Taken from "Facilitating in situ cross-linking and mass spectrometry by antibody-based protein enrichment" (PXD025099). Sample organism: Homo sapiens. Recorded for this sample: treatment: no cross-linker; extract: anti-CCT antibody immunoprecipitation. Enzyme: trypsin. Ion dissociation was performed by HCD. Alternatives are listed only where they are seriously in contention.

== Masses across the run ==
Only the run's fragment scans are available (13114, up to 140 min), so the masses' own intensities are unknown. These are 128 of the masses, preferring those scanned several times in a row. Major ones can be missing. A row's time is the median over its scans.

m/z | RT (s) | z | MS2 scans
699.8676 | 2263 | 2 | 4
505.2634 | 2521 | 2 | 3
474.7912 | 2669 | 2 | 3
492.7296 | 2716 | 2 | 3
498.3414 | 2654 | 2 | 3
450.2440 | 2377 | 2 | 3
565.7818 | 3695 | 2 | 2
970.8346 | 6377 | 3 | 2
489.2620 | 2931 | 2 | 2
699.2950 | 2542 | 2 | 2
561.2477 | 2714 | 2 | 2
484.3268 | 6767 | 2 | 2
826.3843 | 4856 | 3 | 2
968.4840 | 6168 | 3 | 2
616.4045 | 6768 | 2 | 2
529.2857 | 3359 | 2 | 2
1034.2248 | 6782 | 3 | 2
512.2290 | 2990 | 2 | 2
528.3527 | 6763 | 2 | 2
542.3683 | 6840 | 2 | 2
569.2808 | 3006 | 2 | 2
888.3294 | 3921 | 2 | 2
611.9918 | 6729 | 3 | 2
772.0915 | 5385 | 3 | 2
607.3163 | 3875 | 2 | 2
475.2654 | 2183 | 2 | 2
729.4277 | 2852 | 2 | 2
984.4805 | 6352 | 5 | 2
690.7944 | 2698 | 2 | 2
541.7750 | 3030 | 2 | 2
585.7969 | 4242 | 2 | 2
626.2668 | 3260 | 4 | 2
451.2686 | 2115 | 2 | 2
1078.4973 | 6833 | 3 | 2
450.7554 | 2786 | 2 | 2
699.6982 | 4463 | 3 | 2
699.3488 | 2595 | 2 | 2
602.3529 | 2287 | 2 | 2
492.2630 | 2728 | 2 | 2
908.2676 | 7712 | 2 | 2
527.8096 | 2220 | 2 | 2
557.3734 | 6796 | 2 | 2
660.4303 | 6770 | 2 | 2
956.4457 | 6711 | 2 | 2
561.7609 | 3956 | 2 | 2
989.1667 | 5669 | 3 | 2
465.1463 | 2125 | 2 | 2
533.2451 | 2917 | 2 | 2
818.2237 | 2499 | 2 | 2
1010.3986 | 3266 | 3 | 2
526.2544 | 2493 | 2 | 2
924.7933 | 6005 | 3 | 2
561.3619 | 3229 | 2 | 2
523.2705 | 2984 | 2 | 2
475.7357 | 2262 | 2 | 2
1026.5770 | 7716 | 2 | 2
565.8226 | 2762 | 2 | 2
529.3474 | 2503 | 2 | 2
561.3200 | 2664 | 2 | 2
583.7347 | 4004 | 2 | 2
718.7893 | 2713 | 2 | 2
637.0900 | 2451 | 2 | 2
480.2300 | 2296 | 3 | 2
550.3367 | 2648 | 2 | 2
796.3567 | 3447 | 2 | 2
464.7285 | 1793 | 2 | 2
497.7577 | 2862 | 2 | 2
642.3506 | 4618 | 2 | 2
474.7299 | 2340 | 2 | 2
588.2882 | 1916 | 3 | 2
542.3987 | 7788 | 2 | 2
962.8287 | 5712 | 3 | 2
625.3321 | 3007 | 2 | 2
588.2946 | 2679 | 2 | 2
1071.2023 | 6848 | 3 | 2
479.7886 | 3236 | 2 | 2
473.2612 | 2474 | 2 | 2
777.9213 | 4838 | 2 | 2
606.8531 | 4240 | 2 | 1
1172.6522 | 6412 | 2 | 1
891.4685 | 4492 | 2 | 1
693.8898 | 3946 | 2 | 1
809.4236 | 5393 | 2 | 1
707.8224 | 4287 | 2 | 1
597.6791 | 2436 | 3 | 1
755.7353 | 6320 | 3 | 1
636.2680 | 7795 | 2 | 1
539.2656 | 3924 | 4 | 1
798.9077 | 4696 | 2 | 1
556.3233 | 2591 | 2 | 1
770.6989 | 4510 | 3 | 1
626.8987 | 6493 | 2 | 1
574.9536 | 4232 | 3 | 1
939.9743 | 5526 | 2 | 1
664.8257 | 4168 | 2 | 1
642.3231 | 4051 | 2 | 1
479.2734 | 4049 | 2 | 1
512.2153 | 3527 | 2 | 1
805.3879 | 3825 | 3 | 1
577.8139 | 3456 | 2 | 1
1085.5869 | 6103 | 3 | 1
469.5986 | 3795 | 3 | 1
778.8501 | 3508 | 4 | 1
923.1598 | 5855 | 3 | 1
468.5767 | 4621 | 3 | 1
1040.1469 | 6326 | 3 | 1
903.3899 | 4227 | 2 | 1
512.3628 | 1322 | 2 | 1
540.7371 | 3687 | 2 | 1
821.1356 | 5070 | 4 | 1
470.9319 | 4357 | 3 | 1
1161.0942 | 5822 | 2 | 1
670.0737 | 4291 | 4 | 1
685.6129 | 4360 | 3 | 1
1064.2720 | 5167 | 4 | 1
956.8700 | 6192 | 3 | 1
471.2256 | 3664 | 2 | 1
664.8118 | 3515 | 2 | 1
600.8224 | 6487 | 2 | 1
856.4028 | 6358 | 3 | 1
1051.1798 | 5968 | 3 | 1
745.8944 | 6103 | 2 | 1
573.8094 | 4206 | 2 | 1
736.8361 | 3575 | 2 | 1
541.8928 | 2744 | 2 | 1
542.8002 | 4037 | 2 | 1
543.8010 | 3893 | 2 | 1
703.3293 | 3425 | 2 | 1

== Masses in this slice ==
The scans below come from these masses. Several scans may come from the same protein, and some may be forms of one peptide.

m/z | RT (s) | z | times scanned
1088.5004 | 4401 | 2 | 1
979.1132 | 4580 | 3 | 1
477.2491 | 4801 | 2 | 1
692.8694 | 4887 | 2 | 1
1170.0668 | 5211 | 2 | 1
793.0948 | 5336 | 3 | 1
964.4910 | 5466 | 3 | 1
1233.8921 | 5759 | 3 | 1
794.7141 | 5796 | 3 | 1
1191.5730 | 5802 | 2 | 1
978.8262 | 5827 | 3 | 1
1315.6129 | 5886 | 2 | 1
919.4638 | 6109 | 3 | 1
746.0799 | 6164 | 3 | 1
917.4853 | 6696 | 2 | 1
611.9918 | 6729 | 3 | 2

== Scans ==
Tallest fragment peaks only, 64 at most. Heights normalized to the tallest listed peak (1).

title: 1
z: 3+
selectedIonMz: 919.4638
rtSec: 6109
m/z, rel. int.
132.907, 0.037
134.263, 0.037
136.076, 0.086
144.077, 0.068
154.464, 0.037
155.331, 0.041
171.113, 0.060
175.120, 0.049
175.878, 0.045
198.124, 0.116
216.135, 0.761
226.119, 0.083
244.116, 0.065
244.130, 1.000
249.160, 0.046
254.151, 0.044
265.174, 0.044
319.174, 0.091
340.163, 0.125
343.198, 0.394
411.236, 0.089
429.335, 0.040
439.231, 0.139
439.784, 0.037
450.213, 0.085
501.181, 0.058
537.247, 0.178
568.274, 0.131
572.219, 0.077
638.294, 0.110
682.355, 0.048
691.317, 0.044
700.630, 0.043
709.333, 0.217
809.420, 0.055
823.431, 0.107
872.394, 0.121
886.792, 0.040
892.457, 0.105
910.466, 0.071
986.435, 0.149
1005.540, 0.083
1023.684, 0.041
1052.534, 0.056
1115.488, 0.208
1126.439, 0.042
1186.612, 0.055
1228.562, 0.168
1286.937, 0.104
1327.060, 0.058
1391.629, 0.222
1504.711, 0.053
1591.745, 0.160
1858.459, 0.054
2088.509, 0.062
Top candidate: (cam)-SVVPGGGAVEAALSIYLENYATSMGSR
Chance of being right: 0.75
Alternatives: nothing close
Protein: T-complex protein 1 subunit alpha (TCP1, P17987), if the peptide is right
Assigned peaks: 136.076 immonium Y, 171.113 int(AV), 175.120 y1, 216.135 a2, 226.119 b2-H2O, 244.130 b2, 254.151 int(VPG), 319.174 y3, 340.163 int(PGGGA), 343.198 b3, 439.231 int(PGGGAV), 450.213 y4, 537.247 y5, 638.294 y6, 682.355 b8, 691.317 y7-H2O, 709.333 y7, 872.394 y8, 892.457 b10-H2O, 910.466 b10, 986.435 y9, 1052.534 b12, 1115.488 y10, 1228.562 y11, 1391.629 y12, 1504.711 y13, 1591.745 y14

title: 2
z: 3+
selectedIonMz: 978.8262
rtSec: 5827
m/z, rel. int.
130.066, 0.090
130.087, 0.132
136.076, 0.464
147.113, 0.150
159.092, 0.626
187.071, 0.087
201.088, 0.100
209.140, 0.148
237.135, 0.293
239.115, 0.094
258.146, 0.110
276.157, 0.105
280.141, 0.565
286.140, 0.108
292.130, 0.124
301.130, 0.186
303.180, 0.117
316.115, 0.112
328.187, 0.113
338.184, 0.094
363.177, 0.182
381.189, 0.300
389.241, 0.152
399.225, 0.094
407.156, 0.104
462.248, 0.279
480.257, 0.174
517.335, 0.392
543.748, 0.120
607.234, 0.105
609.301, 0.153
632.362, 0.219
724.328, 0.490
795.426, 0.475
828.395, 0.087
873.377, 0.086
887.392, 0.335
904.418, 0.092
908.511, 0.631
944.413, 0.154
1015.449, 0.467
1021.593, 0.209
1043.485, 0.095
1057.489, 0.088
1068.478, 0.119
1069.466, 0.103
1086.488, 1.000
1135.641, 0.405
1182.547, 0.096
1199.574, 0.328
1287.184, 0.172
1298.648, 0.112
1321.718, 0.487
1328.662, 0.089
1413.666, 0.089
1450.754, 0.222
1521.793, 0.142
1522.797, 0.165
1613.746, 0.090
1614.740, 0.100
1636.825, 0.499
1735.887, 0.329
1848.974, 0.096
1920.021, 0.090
Top candidate: (carb)-VHTVEDYQAIVDAEWNILYDKLEK
Chance of being right: 0.90
Alternatives: nothing close
Protein: T-complex protein 1 subunit eta (CCT7, Q99832)
Assigned peaks: 130.087 y1-NH3, 136.076 immonium Y, 147.113 y1, 159.092 immonium W, 187.071 int(DA), 201.088 int(AE), 239.115 int(HT), 258.146 y2-H2O, 276.157 y2, 280.141 b2, 286.140 int(VDA), 292.130 int(YQ), 301.130 int(WN), 316.115 int(DAE), 328.187 int(IVD), 338.184 int(HTV), 363.177 b3-H2O, 381.189 b3, 389.241 y3, 399.225 int(AIVD), 407.156 int(DYQ), 462.248 b4-H2O, 480.257 b4, 517.335 y4, 543.748 b9^2+, 609.301 b5, 632.362 y5, 724.328 b6, 795.426 y6, 887.392 b7, 908.511 y7, 1015.449 b8, 1021.593 y8, 1068.478 b9-H2O, 1069.466 b9-NH3, 1086.488 b9, 1135.641 y9, 1182.547 b10-NH3, 1199.574 b10, 1298.648 b11, 1321.718 y10, 1413.666 b12, 1450.754 y11, 1521.793 y12, 1522.797 y12 13C, 1613.746 b14, 1614.740 b14 13C, 1636.825 y13, 1735.887 y14, 1848.974 y15, 1920.021 y16

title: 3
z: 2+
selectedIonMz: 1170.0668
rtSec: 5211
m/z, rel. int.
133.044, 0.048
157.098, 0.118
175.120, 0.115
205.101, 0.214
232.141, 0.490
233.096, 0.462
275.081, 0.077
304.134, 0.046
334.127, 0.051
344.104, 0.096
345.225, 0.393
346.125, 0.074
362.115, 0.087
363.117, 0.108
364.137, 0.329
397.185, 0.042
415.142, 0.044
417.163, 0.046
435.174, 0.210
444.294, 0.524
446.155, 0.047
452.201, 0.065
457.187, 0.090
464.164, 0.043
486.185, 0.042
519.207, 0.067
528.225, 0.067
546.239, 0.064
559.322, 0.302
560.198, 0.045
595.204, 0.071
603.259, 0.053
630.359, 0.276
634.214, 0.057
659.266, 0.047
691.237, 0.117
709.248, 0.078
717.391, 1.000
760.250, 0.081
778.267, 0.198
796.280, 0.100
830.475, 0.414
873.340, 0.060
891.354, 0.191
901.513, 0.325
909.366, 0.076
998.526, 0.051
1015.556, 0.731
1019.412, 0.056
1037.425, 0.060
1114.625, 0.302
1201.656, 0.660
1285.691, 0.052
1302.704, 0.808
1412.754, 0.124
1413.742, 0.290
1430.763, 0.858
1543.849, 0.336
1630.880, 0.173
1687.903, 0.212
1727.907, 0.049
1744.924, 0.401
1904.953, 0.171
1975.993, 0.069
Top candidate: TMMAC(cam)GGSIQTSVNALSADVLGR
Chance of being right: 0.99
Alternatives: nothing close
Protein: T-complex protein 1 subunit eta (CCT7, Q99832)
Assigned peaks: 133.044 immonium C(cam), 175.120 y1, 205.101 a2, 232.141 y2, 233.096 b2, 275.081 int(C(cam)GG), 334.127 int(MMA), 345.225 y3, 346.125 b3-H2O, 362.115 int(C(cam)GGS), 363.117 int(MAC(cam)), 364.137 b3, 417.163 b4-H2O, 435.174 b4, 444.294 y4, 559.322 y5, 595.204 b5, 630.359 y6, 634.214 b6-H2O, 691.237 b7-H2O, 709.248 b7, 717.391 y7, 778.267 b8-H2O, 796.280 b8, 830.475 y8, 891.354 b9-H2O, 901.513 y9, 909.366 b9, 998.526 y10-NH3, 1015.556 y10, 1019.412 b10-H2O, 1037.425 b10, 1114.625 y11, 1201.656 y12, 1302.704 y13, 1412.754 y14-H2O, 1413.742 y14-NH3, 1430.763 y14, 1543.849 y15, 1630.880 y16, 1687.903 y17, 1727.907 y18-NH3, 1744.924 y18, 1904.953 y19, 1975.993 y20

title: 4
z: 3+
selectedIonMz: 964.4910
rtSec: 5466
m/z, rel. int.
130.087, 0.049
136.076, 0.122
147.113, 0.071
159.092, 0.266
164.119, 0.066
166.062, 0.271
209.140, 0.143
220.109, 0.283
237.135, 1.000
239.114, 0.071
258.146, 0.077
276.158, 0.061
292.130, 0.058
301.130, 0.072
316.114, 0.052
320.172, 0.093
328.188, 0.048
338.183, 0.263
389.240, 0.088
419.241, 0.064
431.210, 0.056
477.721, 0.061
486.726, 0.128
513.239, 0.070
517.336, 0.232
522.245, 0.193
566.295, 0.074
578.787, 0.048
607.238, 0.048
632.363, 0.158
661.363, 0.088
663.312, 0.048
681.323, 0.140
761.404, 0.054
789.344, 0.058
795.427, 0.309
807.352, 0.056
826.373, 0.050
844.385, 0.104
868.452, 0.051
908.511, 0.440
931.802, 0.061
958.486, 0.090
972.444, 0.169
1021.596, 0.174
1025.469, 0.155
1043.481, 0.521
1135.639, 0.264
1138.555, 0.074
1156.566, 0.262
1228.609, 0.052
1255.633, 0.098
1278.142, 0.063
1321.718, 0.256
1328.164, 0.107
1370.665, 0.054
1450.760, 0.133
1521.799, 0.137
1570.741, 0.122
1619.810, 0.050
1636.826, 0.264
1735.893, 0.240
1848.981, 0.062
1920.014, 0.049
Compared with scan 2, this peptide measures about 43.01 Da lighter. Shared peaks include that scan's y9, y10, y11, y12, y13, y14, y15 and y16. Shifted by that mass: that scan's b2 to 237.135, b3 to 338.183, b5 to 566.295, b6 to 681.323, b7 to 844.385.
Top candidate: VHTVEDYQAIVDAEWNILYDKLEK
Chance of being right: 0.99
Alternatives: nothing close
Protein: T-complex protein 1 subunit eta (CCT7, Q99832)
Assigned peaks: 130.087 y1-NH3, 136.076 immonium Y, 147.113 y1, 159.092 immonium W, 209.140 a2, 237.135 b2, 239.114 int(HT), 258.146 y2-H2O, 276.158 y2, 292.130 int(YQ), 301.130 int(WN), 316.114 int(DAE), 320.172 b3-H2O, 328.188 int(IVD), 338.183 b3, 389.240 y3, 419.241 b4-H2O, 477.721 b8-H2O^2+, 486.726 b8^2+, 513.239 b9-H2O^2+, 517.336 y4, 522.245 b9^2+, 566.295 b5, 578.787 b10^2+, 632.363 y5, 661.363 y10^2+, 663.312 b6-H2O, 681.323 b6, 761.404 y12^2+, 795.427 y6, 826.373 b7-H2O, 844.385 b7, 868.452 y14^2+, 908.511 y7, 958.486 p-H2O^3+, 972.444 b8, 1021.596 y8, 1025.469 b9-H2O, 1043.481 b9, 1135.639 y9, 1138.555 b10-H2O, 1156.566 b10, 1255.633 b11, 1321.718 y10, 1328.164 y22^2+, 1370.665 b12, 1450.760 y11, 1521.799 y12, 1570.741 b14, 1619.810 y13-NH3, 1636.826 y13, 1735.893 y14, 1848.981 y15, 1920.014 y16

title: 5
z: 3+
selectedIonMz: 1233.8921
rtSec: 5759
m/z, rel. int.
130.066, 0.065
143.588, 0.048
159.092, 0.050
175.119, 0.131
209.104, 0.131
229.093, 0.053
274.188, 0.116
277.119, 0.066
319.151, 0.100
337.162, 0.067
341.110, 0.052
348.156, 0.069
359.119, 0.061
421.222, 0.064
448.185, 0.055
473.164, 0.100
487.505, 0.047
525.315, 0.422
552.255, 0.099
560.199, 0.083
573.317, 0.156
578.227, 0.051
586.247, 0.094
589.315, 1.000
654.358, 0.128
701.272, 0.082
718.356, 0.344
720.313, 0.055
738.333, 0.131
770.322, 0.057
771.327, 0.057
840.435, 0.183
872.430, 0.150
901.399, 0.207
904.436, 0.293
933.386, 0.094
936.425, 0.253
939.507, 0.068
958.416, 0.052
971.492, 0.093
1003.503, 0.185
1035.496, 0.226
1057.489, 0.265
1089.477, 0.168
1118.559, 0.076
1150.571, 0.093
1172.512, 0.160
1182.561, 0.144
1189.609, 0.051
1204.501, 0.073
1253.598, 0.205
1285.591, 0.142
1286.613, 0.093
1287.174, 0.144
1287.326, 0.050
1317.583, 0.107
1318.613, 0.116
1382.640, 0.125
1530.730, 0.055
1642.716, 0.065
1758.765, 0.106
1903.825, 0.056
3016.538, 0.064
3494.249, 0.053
Top candidate: HAQGGTWYGVDINNEDIADNFEAFVW(diox)EPAM(ox)VR
Chance of being right: 0.85
Alternatives: nothing close
Protein: T-complex protein 1 subunit eta (CCT7, Q99832)
Assigned peaks: 159.092 immonium W, 175.119 y1, 209.104 b2, 229.093 int(NN), 274.188 y2, 277.119 int(FE), 319.151 b3-H2O, 337.162 b3, 341.110 int(NED-H2O), 348.156 int(FEA), 359.119 int(NED), 421.222 y3, 448.185 int(ADNF), 473.164 int(NNED), 525.315 y5-CH4SO, 552.255 b6, 589.315 y5, 654.358 y6-CH4SO, 718.356 y6, 738.333 b7, 872.430 y7-CH4SO, 901.399 b8, 936.425 y7, 958.416 b9, 971.492 y8-CH4SO, 1035.496 y8, 1057.489 b10, 1118.559 y9-CH4SO, 1172.512 b11, 1182.561 y9, 1189.609 y10-CH4SO, 1253.598 y10, 1285.591 b12, 1382.640 y11, 1642.716 b15, 1758.765 y14

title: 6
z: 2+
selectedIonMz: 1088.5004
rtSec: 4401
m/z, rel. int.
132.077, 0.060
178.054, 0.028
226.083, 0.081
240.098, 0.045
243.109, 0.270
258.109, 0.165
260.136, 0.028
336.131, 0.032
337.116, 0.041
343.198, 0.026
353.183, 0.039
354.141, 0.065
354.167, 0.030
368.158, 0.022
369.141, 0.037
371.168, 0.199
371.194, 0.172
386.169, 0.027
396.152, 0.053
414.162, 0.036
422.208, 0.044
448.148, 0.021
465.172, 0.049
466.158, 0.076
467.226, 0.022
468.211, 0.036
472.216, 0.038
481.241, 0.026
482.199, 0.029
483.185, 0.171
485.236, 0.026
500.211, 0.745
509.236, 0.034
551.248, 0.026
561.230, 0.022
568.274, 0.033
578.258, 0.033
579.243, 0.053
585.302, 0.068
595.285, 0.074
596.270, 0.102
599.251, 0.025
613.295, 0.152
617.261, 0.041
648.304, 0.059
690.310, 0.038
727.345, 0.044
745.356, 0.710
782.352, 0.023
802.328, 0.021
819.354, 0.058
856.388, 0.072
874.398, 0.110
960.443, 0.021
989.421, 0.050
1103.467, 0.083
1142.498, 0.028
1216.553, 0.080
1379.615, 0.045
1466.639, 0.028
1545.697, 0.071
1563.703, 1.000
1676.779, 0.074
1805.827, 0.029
Top candidate: NQQEIPSYLNDEPPEGSMK
Chance of being right: 0.99
Alternatives: nothing close
Protein: Transmembrane protein 263 (TMEM263, Q8WUH6)
Assigned peaks: 226.083 b2-NH3, 240.098 int(QE-H2O), 243.109 b2, 258.109 int(QE), 353.183 int(QEI-H2O), 354.141 b3-NH3, 368.158 int(QQE-H2O), 371.168 b3, 371.194 int(QEI), 386.169 int(QQE), 422.208 y4, 468.211 int(PPEGS), 472.216 a4, 482.199 b4-H2O, 483.185 b4-NH3, 500.211 b4, 551.248 y5, 585.302 a5, 595.285 b5-H2O, 596.270 b5-NH3, 599.251 int(PPEGSM), 613.295 b5, 648.304 y6, 690.310 y12^2+, 727.345 y7-H2O, 745.356 y7, 782.352 y14^2+, 856.388 y8-H2O, 874.398 y8, 960.443 b8, 989.421 y9, 1103.467 y10, 1216.553 y11, 1379.615 y12, 1466.639 y13, 1545.697 y14-H2O, 1563.703 y14, 1676.779 y15, 1805.827 y16

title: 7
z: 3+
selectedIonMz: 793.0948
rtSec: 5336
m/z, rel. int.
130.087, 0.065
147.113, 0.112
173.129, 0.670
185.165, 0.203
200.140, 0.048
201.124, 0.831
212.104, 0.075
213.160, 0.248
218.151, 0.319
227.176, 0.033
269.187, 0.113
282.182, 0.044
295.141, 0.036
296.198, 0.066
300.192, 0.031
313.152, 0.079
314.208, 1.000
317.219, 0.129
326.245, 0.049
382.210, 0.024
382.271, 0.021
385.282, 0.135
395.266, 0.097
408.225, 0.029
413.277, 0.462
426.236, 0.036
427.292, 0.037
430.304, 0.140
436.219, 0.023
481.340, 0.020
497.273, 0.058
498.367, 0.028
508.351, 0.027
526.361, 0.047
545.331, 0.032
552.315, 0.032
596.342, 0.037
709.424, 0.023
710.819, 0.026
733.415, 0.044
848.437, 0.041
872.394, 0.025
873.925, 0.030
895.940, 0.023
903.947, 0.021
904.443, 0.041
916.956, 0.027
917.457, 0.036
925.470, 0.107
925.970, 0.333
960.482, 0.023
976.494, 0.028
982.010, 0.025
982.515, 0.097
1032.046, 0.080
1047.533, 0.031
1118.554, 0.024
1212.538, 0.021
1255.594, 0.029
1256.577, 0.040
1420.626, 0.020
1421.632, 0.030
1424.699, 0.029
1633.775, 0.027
Top candidate: no peptide assigned

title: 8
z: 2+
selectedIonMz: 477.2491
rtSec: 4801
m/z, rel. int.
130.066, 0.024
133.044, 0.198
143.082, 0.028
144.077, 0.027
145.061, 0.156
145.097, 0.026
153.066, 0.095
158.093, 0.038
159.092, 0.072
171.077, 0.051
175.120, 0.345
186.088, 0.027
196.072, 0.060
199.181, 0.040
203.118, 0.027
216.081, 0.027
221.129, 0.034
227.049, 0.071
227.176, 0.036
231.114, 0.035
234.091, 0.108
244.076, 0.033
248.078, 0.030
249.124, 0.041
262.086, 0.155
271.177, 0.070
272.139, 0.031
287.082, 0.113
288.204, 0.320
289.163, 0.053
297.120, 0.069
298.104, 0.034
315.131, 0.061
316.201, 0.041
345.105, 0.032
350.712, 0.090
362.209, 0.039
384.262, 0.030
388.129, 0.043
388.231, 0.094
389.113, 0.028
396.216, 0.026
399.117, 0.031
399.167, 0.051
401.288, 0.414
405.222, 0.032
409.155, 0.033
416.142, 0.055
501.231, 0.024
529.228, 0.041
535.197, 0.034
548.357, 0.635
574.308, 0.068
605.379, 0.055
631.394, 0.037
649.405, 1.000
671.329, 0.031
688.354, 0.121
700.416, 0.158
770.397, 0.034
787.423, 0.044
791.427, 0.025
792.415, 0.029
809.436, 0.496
Top candidate: (carb)-TC(cam)TFILR
Chance of being right: 0.90
Alternatives: nothing close
Protein: T-complex protein 1 subunit eta (CCT7, Q99832)
Assigned peaks: 133.044 immonium C(cam), 145.061 b1, 158.093 y1-NH3, 175.120 y1, 199.181 int(IL-CO), 221.129 int(TF-CO), 227.176 int(IL), 231.114 int(TF-H2O), 234.091 int(C(cam)T-CO), 244.076 int(C(cam)T-H2O), 249.124 int(TF), 262.086 int(C(cam)T), 271.177 y2-NH3, 287.082 b2-H2O, 288.204 y2, 316.201 y5-H2O^2+, 362.209 int(TFI), 384.262 y3-NH3, 388.129 b3-H2O, 396.216 y6-H2O^2+, 401.288 y3, 405.222 y6^2+, 409.155 int(C(cam)TF), 535.197 b4-H2O, 548.357 y4, 631.394 y5-H2O, 649.405 y5, 791.427 y6-H2O, 792.415 y6-NH3, 809.436 y6

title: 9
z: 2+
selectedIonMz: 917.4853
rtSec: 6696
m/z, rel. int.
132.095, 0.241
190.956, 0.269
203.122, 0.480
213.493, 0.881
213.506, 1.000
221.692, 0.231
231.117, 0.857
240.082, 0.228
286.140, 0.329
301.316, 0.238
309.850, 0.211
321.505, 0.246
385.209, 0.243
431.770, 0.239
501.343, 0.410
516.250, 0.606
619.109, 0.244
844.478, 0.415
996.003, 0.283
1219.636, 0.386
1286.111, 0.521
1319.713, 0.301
Top candidate: MVVDAVMMLDDLLQLK
Chance of being right: 0.90
Alternatives: nothing close
Protein: T-complex protein 1 subunit eta (CCT7, Q99832)
Assigned peaks: 203.122 a2, 231.117 b2, 286.140 int(VDA), 385.209 int(VVDA), 501.343 y4, 516.250 b5, 844.478 y7, 1219.636 y10

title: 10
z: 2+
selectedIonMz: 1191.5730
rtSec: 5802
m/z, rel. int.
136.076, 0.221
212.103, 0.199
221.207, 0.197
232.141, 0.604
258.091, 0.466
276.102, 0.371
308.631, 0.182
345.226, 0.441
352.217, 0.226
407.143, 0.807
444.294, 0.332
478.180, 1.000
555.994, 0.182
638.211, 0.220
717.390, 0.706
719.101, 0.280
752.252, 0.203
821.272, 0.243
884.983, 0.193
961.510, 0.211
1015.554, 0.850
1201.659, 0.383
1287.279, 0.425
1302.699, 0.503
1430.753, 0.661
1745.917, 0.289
Compared with scan 3, the neutral mass is about 43.01 Da heavier. Recurring here: that scan's y2, y3, y4, y7, y10, y12, y13 and y14. Moved by the same mass: that scan's b2 to 276.102, b3 to 407.143, b4 to 478.180, b5 to 638.211, b7 to 752.252.
Top candidate: (carb)-TMMAC(cam)GGSIQTSVNALSADVLGR
Chance of being right: 0.90
Alternatives: nothing close
Protein: T-complex protein 1 subunit eta (CCT7, Q99832)
Assigned peaks: 232.141 y2, 258.091 b2-H2O, 276.102 b2, 345.226 y3, 407.143 b3, 444.294 y4, 478.180 b4, 638.211 b5, 717.390 y7, 752.252 b7, 821.272 b8-H2O, 1015.554 y10, 1201.659 y12, 1302.699 y13, 1430.753 y14

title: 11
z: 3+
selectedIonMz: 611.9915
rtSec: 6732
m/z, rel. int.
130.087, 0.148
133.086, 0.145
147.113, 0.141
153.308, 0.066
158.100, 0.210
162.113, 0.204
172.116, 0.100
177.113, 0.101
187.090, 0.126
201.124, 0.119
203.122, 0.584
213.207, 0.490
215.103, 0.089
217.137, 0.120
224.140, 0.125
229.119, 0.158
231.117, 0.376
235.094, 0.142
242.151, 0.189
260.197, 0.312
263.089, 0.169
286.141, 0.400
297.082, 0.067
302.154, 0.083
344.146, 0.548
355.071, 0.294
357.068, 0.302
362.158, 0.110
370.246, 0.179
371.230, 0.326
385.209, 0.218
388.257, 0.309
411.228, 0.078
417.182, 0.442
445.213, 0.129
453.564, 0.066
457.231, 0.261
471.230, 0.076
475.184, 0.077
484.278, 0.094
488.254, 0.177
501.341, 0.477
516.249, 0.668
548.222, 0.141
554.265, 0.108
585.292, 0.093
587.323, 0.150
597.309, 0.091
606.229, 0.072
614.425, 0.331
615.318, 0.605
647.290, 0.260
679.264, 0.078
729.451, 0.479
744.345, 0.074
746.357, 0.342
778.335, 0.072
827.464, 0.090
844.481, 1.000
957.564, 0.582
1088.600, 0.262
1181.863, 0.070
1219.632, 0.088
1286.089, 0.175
Same neutral mass as scan 9, in a different charge state. Shared peaks include scan 9's b2, b5, y4 and y7.
Top candidate: MVVDAVMMLDDLLQLK
Chance of being right: 0.99
Alternatives: nothing close
Protein: T-complex protein 1 subunit eta (CCT7, Q99832)
Assigned peaks: 130.087 y1-NH3, 147.113 y1, 201.124 int(LD-CO), 203.122 a2, 215.103 int(VD), 229.119 int(LD), 231.117 b2, 235.094 int(MM-CO), 242.151 int(LQ), 260.197 y2, 263.089 int(MM), 286.141 int(VDA), 302.154 int(AVM), 344.146 int(LDD), 362.158 int(VMM), 370.246 y3-H2O, 371.230 y3-NH3, 385.209 int(VVDA), 388.257 y3, 417.182 int(DAVM), 445.213 b4, 457.231 int(LDDL), 475.184 int(MLDD), 488.254 a5, 501.341 y4, 516.249 b5, 587.323 a6, 597.309 b6-H2O, 614.425 y5, 615.318 b6, 729.451 y6, 746.357 b7, 844.481 y7, 957.564 y8, 1088.600 y9

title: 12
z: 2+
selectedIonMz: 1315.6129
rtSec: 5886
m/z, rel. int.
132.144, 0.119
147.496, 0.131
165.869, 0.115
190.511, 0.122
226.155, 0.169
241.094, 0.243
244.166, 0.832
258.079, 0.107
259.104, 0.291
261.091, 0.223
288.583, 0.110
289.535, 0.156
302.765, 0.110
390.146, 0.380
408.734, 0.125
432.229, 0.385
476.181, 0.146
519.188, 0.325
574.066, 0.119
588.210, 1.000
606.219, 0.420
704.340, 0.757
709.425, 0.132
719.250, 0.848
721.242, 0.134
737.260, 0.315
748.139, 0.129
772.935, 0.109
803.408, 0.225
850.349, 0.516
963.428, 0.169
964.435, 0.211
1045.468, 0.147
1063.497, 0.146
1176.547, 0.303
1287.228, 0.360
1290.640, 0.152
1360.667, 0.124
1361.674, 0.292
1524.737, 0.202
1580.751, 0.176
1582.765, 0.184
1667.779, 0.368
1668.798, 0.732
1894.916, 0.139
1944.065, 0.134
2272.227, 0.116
Top candidate: (carb)-SQMESMLISGYALNC(cam)VVGSQGMPK
Chance of being right: 0.90
Alternatives: nothing close
Protein: T-complex protein 1 subunit alpha (TCP1, P17987)
Assigned peaks: 226.155 y2-H2O, 241.094 b2-H2O, 244.166 y2, 259.104 b2, 261.091 int(ME), 390.146 b3, 432.229 y4, 476.181 int(QMES), 519.188 b4, 588.210 b5-H2O, 606.219 b5, 704.340 y7, 719.250 b6-H2O, 737.260 b6, 803.408 y8, 850.349 b7, 963.428 b8, 1045.468 y10-NH3, 1176.547 y11, 1360.667 y13, 1580.751 y15, 1667.779 y16

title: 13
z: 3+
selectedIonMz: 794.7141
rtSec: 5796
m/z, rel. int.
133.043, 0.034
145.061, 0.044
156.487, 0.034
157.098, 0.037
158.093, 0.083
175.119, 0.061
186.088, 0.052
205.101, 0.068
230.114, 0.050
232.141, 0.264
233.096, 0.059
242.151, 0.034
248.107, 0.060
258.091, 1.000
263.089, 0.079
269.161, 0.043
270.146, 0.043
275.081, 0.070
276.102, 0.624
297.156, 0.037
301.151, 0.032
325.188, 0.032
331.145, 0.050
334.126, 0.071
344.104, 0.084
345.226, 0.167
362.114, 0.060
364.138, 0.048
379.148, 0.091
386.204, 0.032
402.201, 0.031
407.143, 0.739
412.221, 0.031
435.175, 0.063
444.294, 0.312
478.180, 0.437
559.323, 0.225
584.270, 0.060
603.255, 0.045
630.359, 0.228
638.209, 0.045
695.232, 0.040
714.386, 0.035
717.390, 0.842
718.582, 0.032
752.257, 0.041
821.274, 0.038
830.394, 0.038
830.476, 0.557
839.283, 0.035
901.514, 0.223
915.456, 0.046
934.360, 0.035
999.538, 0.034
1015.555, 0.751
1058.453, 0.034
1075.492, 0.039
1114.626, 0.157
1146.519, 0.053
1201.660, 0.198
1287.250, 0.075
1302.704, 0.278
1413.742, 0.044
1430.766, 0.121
The same neutral mass as scan 10, at another charge and at about the same time. The peaks in common include that scan's y2, y3, y4, y7, y10, y12, y13 and y14.
Top candidate: (carb)-TMMAC(cam)GGSIQTSVNALSADVLGR
Chance of being right: 0.90
Alternatives: nothing close
Protein: T-complex protein 1 subunit eta (CCT7, Q99832)
Assigned peaks: 133.043 immonium C(cam), 145.061 b1, 158.093 y1-NH3, 175.119 y1, 186.088 int(NA), 230.114 int(QT), 232.141 y2, 242.151 int(IQ), 248.107 a2, 258.091 b2-H2O, 263.089 int(MM), 275.081 int(C(cam)GG), 276.102 b2, 301.151 int(SVN), 334.126 int(MMA), 345.226 y3, 362.114 int(C(cam)GGS), 379.148 a3, 386.204 int(GSIQ), 402.201 int(TSVN), 407.143 b3, 444.294 y4, 478.180 b4, 559.323 y5, 630.359 y6, 638.209 b5, 695.232 b6, 717.390 y7, 752.257 b7, 821.274 b8-H2O, 830.476 y8, 839.283 b8, 901.514 y9, 934.360 b9-H2O, 1015.555 y10, 1114.626 y11, 1201.660 y12, 1302.704 y13, 1413.742 y14-NH3, 1430.766 y14

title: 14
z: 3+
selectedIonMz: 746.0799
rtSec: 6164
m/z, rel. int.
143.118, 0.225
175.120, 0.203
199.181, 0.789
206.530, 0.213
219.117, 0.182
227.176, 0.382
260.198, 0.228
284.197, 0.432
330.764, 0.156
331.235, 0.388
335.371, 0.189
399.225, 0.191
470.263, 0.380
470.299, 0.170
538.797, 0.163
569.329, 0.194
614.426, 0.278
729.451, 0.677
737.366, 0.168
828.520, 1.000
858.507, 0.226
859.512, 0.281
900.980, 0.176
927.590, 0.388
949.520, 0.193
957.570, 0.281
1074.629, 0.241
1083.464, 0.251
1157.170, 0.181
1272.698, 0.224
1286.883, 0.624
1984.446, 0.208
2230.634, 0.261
Top candidate: IIGINGDFFANM(ox)VVDAVLAIK
Chance of being right: 0.90
Alternatives: nothing close
Protein: T-complex protein 1 subunit alpha (TCP1, P17987)
Assigned peaks: 199.181 a2, 227.176 b2, 260.198 y2, 284.197 b3, 331.235 y3, 399.225 int(DAVL), 614.426 y6, 729.451 y7, 828.520 y8, 927.590 y9, 1074.629 y10

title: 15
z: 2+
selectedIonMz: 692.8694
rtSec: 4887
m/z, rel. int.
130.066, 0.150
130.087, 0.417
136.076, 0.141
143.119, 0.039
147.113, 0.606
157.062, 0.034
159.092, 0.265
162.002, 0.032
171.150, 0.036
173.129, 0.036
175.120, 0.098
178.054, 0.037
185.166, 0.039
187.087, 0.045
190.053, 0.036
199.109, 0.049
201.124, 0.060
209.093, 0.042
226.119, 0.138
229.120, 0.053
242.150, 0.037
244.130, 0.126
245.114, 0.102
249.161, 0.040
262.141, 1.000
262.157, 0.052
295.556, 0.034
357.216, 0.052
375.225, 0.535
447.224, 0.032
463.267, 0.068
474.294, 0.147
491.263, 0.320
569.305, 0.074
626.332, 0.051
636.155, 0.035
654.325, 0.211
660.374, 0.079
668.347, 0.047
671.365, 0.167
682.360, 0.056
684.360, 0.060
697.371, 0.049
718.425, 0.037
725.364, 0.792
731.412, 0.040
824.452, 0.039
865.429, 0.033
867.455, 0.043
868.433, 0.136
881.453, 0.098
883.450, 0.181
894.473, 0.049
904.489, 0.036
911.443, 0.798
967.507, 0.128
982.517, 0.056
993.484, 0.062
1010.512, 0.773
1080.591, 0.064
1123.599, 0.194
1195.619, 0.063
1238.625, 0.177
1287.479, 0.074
Top candidate: (carb)-KVM(ox)HLQDVEVK
Chance of being right: 0.80
Alternatives: K(carb)VM(ox)HLQDVEVK (confidence 0.05)
Protein: E3 ubiquitin-protein ligase TRIM4 (TRIM4, Q9C037)
Assigned peaks, assuming the first: 130.087 y1-NH3, 147.113 y1, 201.124 int(VE-CO), 229.120 int(VE), 242.150 int(LQ), 357.216 y3-H2O, 375.225 y3, 447.224 b7-H2O^2+, 474.294 y4, 684.360 p-NH3^2+, 883.450 a7, 911.443 b7, 982.517 a8, 993.484 b8-NH3, 1010.512 b8, 1195.619 y10-H2O, 1238.625 b10

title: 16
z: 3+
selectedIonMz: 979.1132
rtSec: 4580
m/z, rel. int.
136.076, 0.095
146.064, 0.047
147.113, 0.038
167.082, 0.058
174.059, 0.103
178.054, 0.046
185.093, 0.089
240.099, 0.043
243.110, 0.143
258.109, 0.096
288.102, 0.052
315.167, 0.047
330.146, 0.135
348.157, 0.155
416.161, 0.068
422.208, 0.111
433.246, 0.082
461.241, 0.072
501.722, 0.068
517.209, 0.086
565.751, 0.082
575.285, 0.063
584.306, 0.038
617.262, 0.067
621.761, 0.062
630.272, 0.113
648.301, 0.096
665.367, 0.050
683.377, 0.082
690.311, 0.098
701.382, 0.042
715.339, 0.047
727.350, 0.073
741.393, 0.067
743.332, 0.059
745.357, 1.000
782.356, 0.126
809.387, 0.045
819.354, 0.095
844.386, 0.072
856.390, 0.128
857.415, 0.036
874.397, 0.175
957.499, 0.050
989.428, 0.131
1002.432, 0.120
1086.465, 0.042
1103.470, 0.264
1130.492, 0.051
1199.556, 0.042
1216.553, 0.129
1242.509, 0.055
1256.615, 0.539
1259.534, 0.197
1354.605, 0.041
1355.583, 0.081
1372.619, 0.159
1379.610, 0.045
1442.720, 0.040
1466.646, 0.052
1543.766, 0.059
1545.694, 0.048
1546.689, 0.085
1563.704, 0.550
Compared with scan 6, the neutral mass is about 759.33 Da heavier. Shared peaks include scan 6's y9, y10, y11, y12, y12^2+, y13, y14 and y14^2+. Shifted by that mass: that scan's b2 to 1002.432 (b8 here), b3 to 1130.492 (b9 here), b4 to 1259.534 (b10 here), b5 to 1372.619 (b11 here).
Top candidate: (ac)-MNQTDKNQQEIPSYLNDEPPEGSMK
Chance of being right: 0.99
Alternatives: nothing close
Protein: Transmembrane protein 263 (TMEM263, Q8WUH6)
Assigned peaks: 136.076 immonium Y, 146.064 a1, 147.113 y1, 167.082 int(PS-H2O), 174.059 b1, 185.093 int(PS), 240.099 int(QE-H2O), 243.110 int(NQ), 258.109 int(QE), 288.102 b2, 348.157 y3-NH3, 416.161 b3, 422.208 y4, 461.241 int(IPSY), 501.722 b8^2+, 517.209 b4, 565.751 b9^2+, 575.285 int(PSYLN), 621.761 b10-NH3^2+, 630.272 b10^2+, 648.301 y6, 690.311 y12^2+, 727.350 y7-H2O, 745.357 y7, 782.356 y14^2+, 856.390 y8-H2O, 874.397 y8, 989.428 y9, 1002.432 b8, 1103.470 y10, 1130.492 b9, 1216.553 y11, 1242.509 b10-NH3, 1259.534 b10, 1354.605 b11-H2O, 1355.583 b11-NH3, 1372.619 b11, 1379.610 y12, 1466.646 y13, 1545.694 y14-H2O, 1546.689 y14-NH3, 1563.704 y14

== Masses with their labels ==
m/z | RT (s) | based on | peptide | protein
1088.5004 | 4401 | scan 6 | NQQEIPSYLNDEPPEGSMK | TMEM263
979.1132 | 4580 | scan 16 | (ac)-MNQTDKNQQEIPSYLNDEPPEGSMK | TMEM263
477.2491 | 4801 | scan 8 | (carb)-TC(cam)TFILR | CCT7
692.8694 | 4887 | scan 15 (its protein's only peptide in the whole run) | (carb)-KVM(ox)HLQDVEVK (site uncertain) | TRIM4 (rests on one peptide)
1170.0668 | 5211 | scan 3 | TMMAC(cam)GGSIQTSVNALSADVLGR | CCT7
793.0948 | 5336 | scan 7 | not assigned | -
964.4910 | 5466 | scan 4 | VHTVEDYQAIVDAEWNILYDKLEK | CCT7
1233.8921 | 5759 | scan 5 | HAQGGTWYGVDINNEDIADNFEAFVW(diox)EPAM(ox)VR | CCT7
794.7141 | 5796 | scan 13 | (carb)-TMMAC(cam)GGSIQTSVNALSADVLGR | CCT7
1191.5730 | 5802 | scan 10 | (carb)-TMMAC(cam)GGSIQTSVNALSADVLGR | CCT7
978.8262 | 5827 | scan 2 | (carb)-VHTVEDYQAIVDAEWNILYDKLEK | CCT7
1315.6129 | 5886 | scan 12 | (carb)-SQMESMLISGYALNC(cam)VVGSQGMPK | TCP1
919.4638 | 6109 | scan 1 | (cam)-SVVPGGGAVEAALSIYLENYATSMGSR (uncertain) | TCP1, if the peptide is right
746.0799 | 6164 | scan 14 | IIGINGDFFANM(ox)VVDAVLAIK | TCP1
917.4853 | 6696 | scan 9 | MVVDAVMMLDDLLQLK | CCT7
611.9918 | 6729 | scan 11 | MVVDAVMMLDDLLQLK | CCT7

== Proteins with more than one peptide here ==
- Scans 2, 3, 4, 5, 8, 9, 10, 11 and 13: 5 peptides of T-complex protein 1 subunit eta (CCT7, Q99832). These scans cover residues 178-193, 257-280, 322-344, 369-375 and 468-499 of its 543 residues.
- Scans 6 and 16: 2 peptides of Transmembrane protein 263 (TMEM263, Q8WUH6). These scans cover residues 1-25 of its 116 residues.
- Scans 12 and 14: 2 peptides of T-complex protein 1 subunit alpha (TCP1, P17987). These scans cover residues 160-180 and 204-227 of its 556 residues. Scan 1 may belong here too.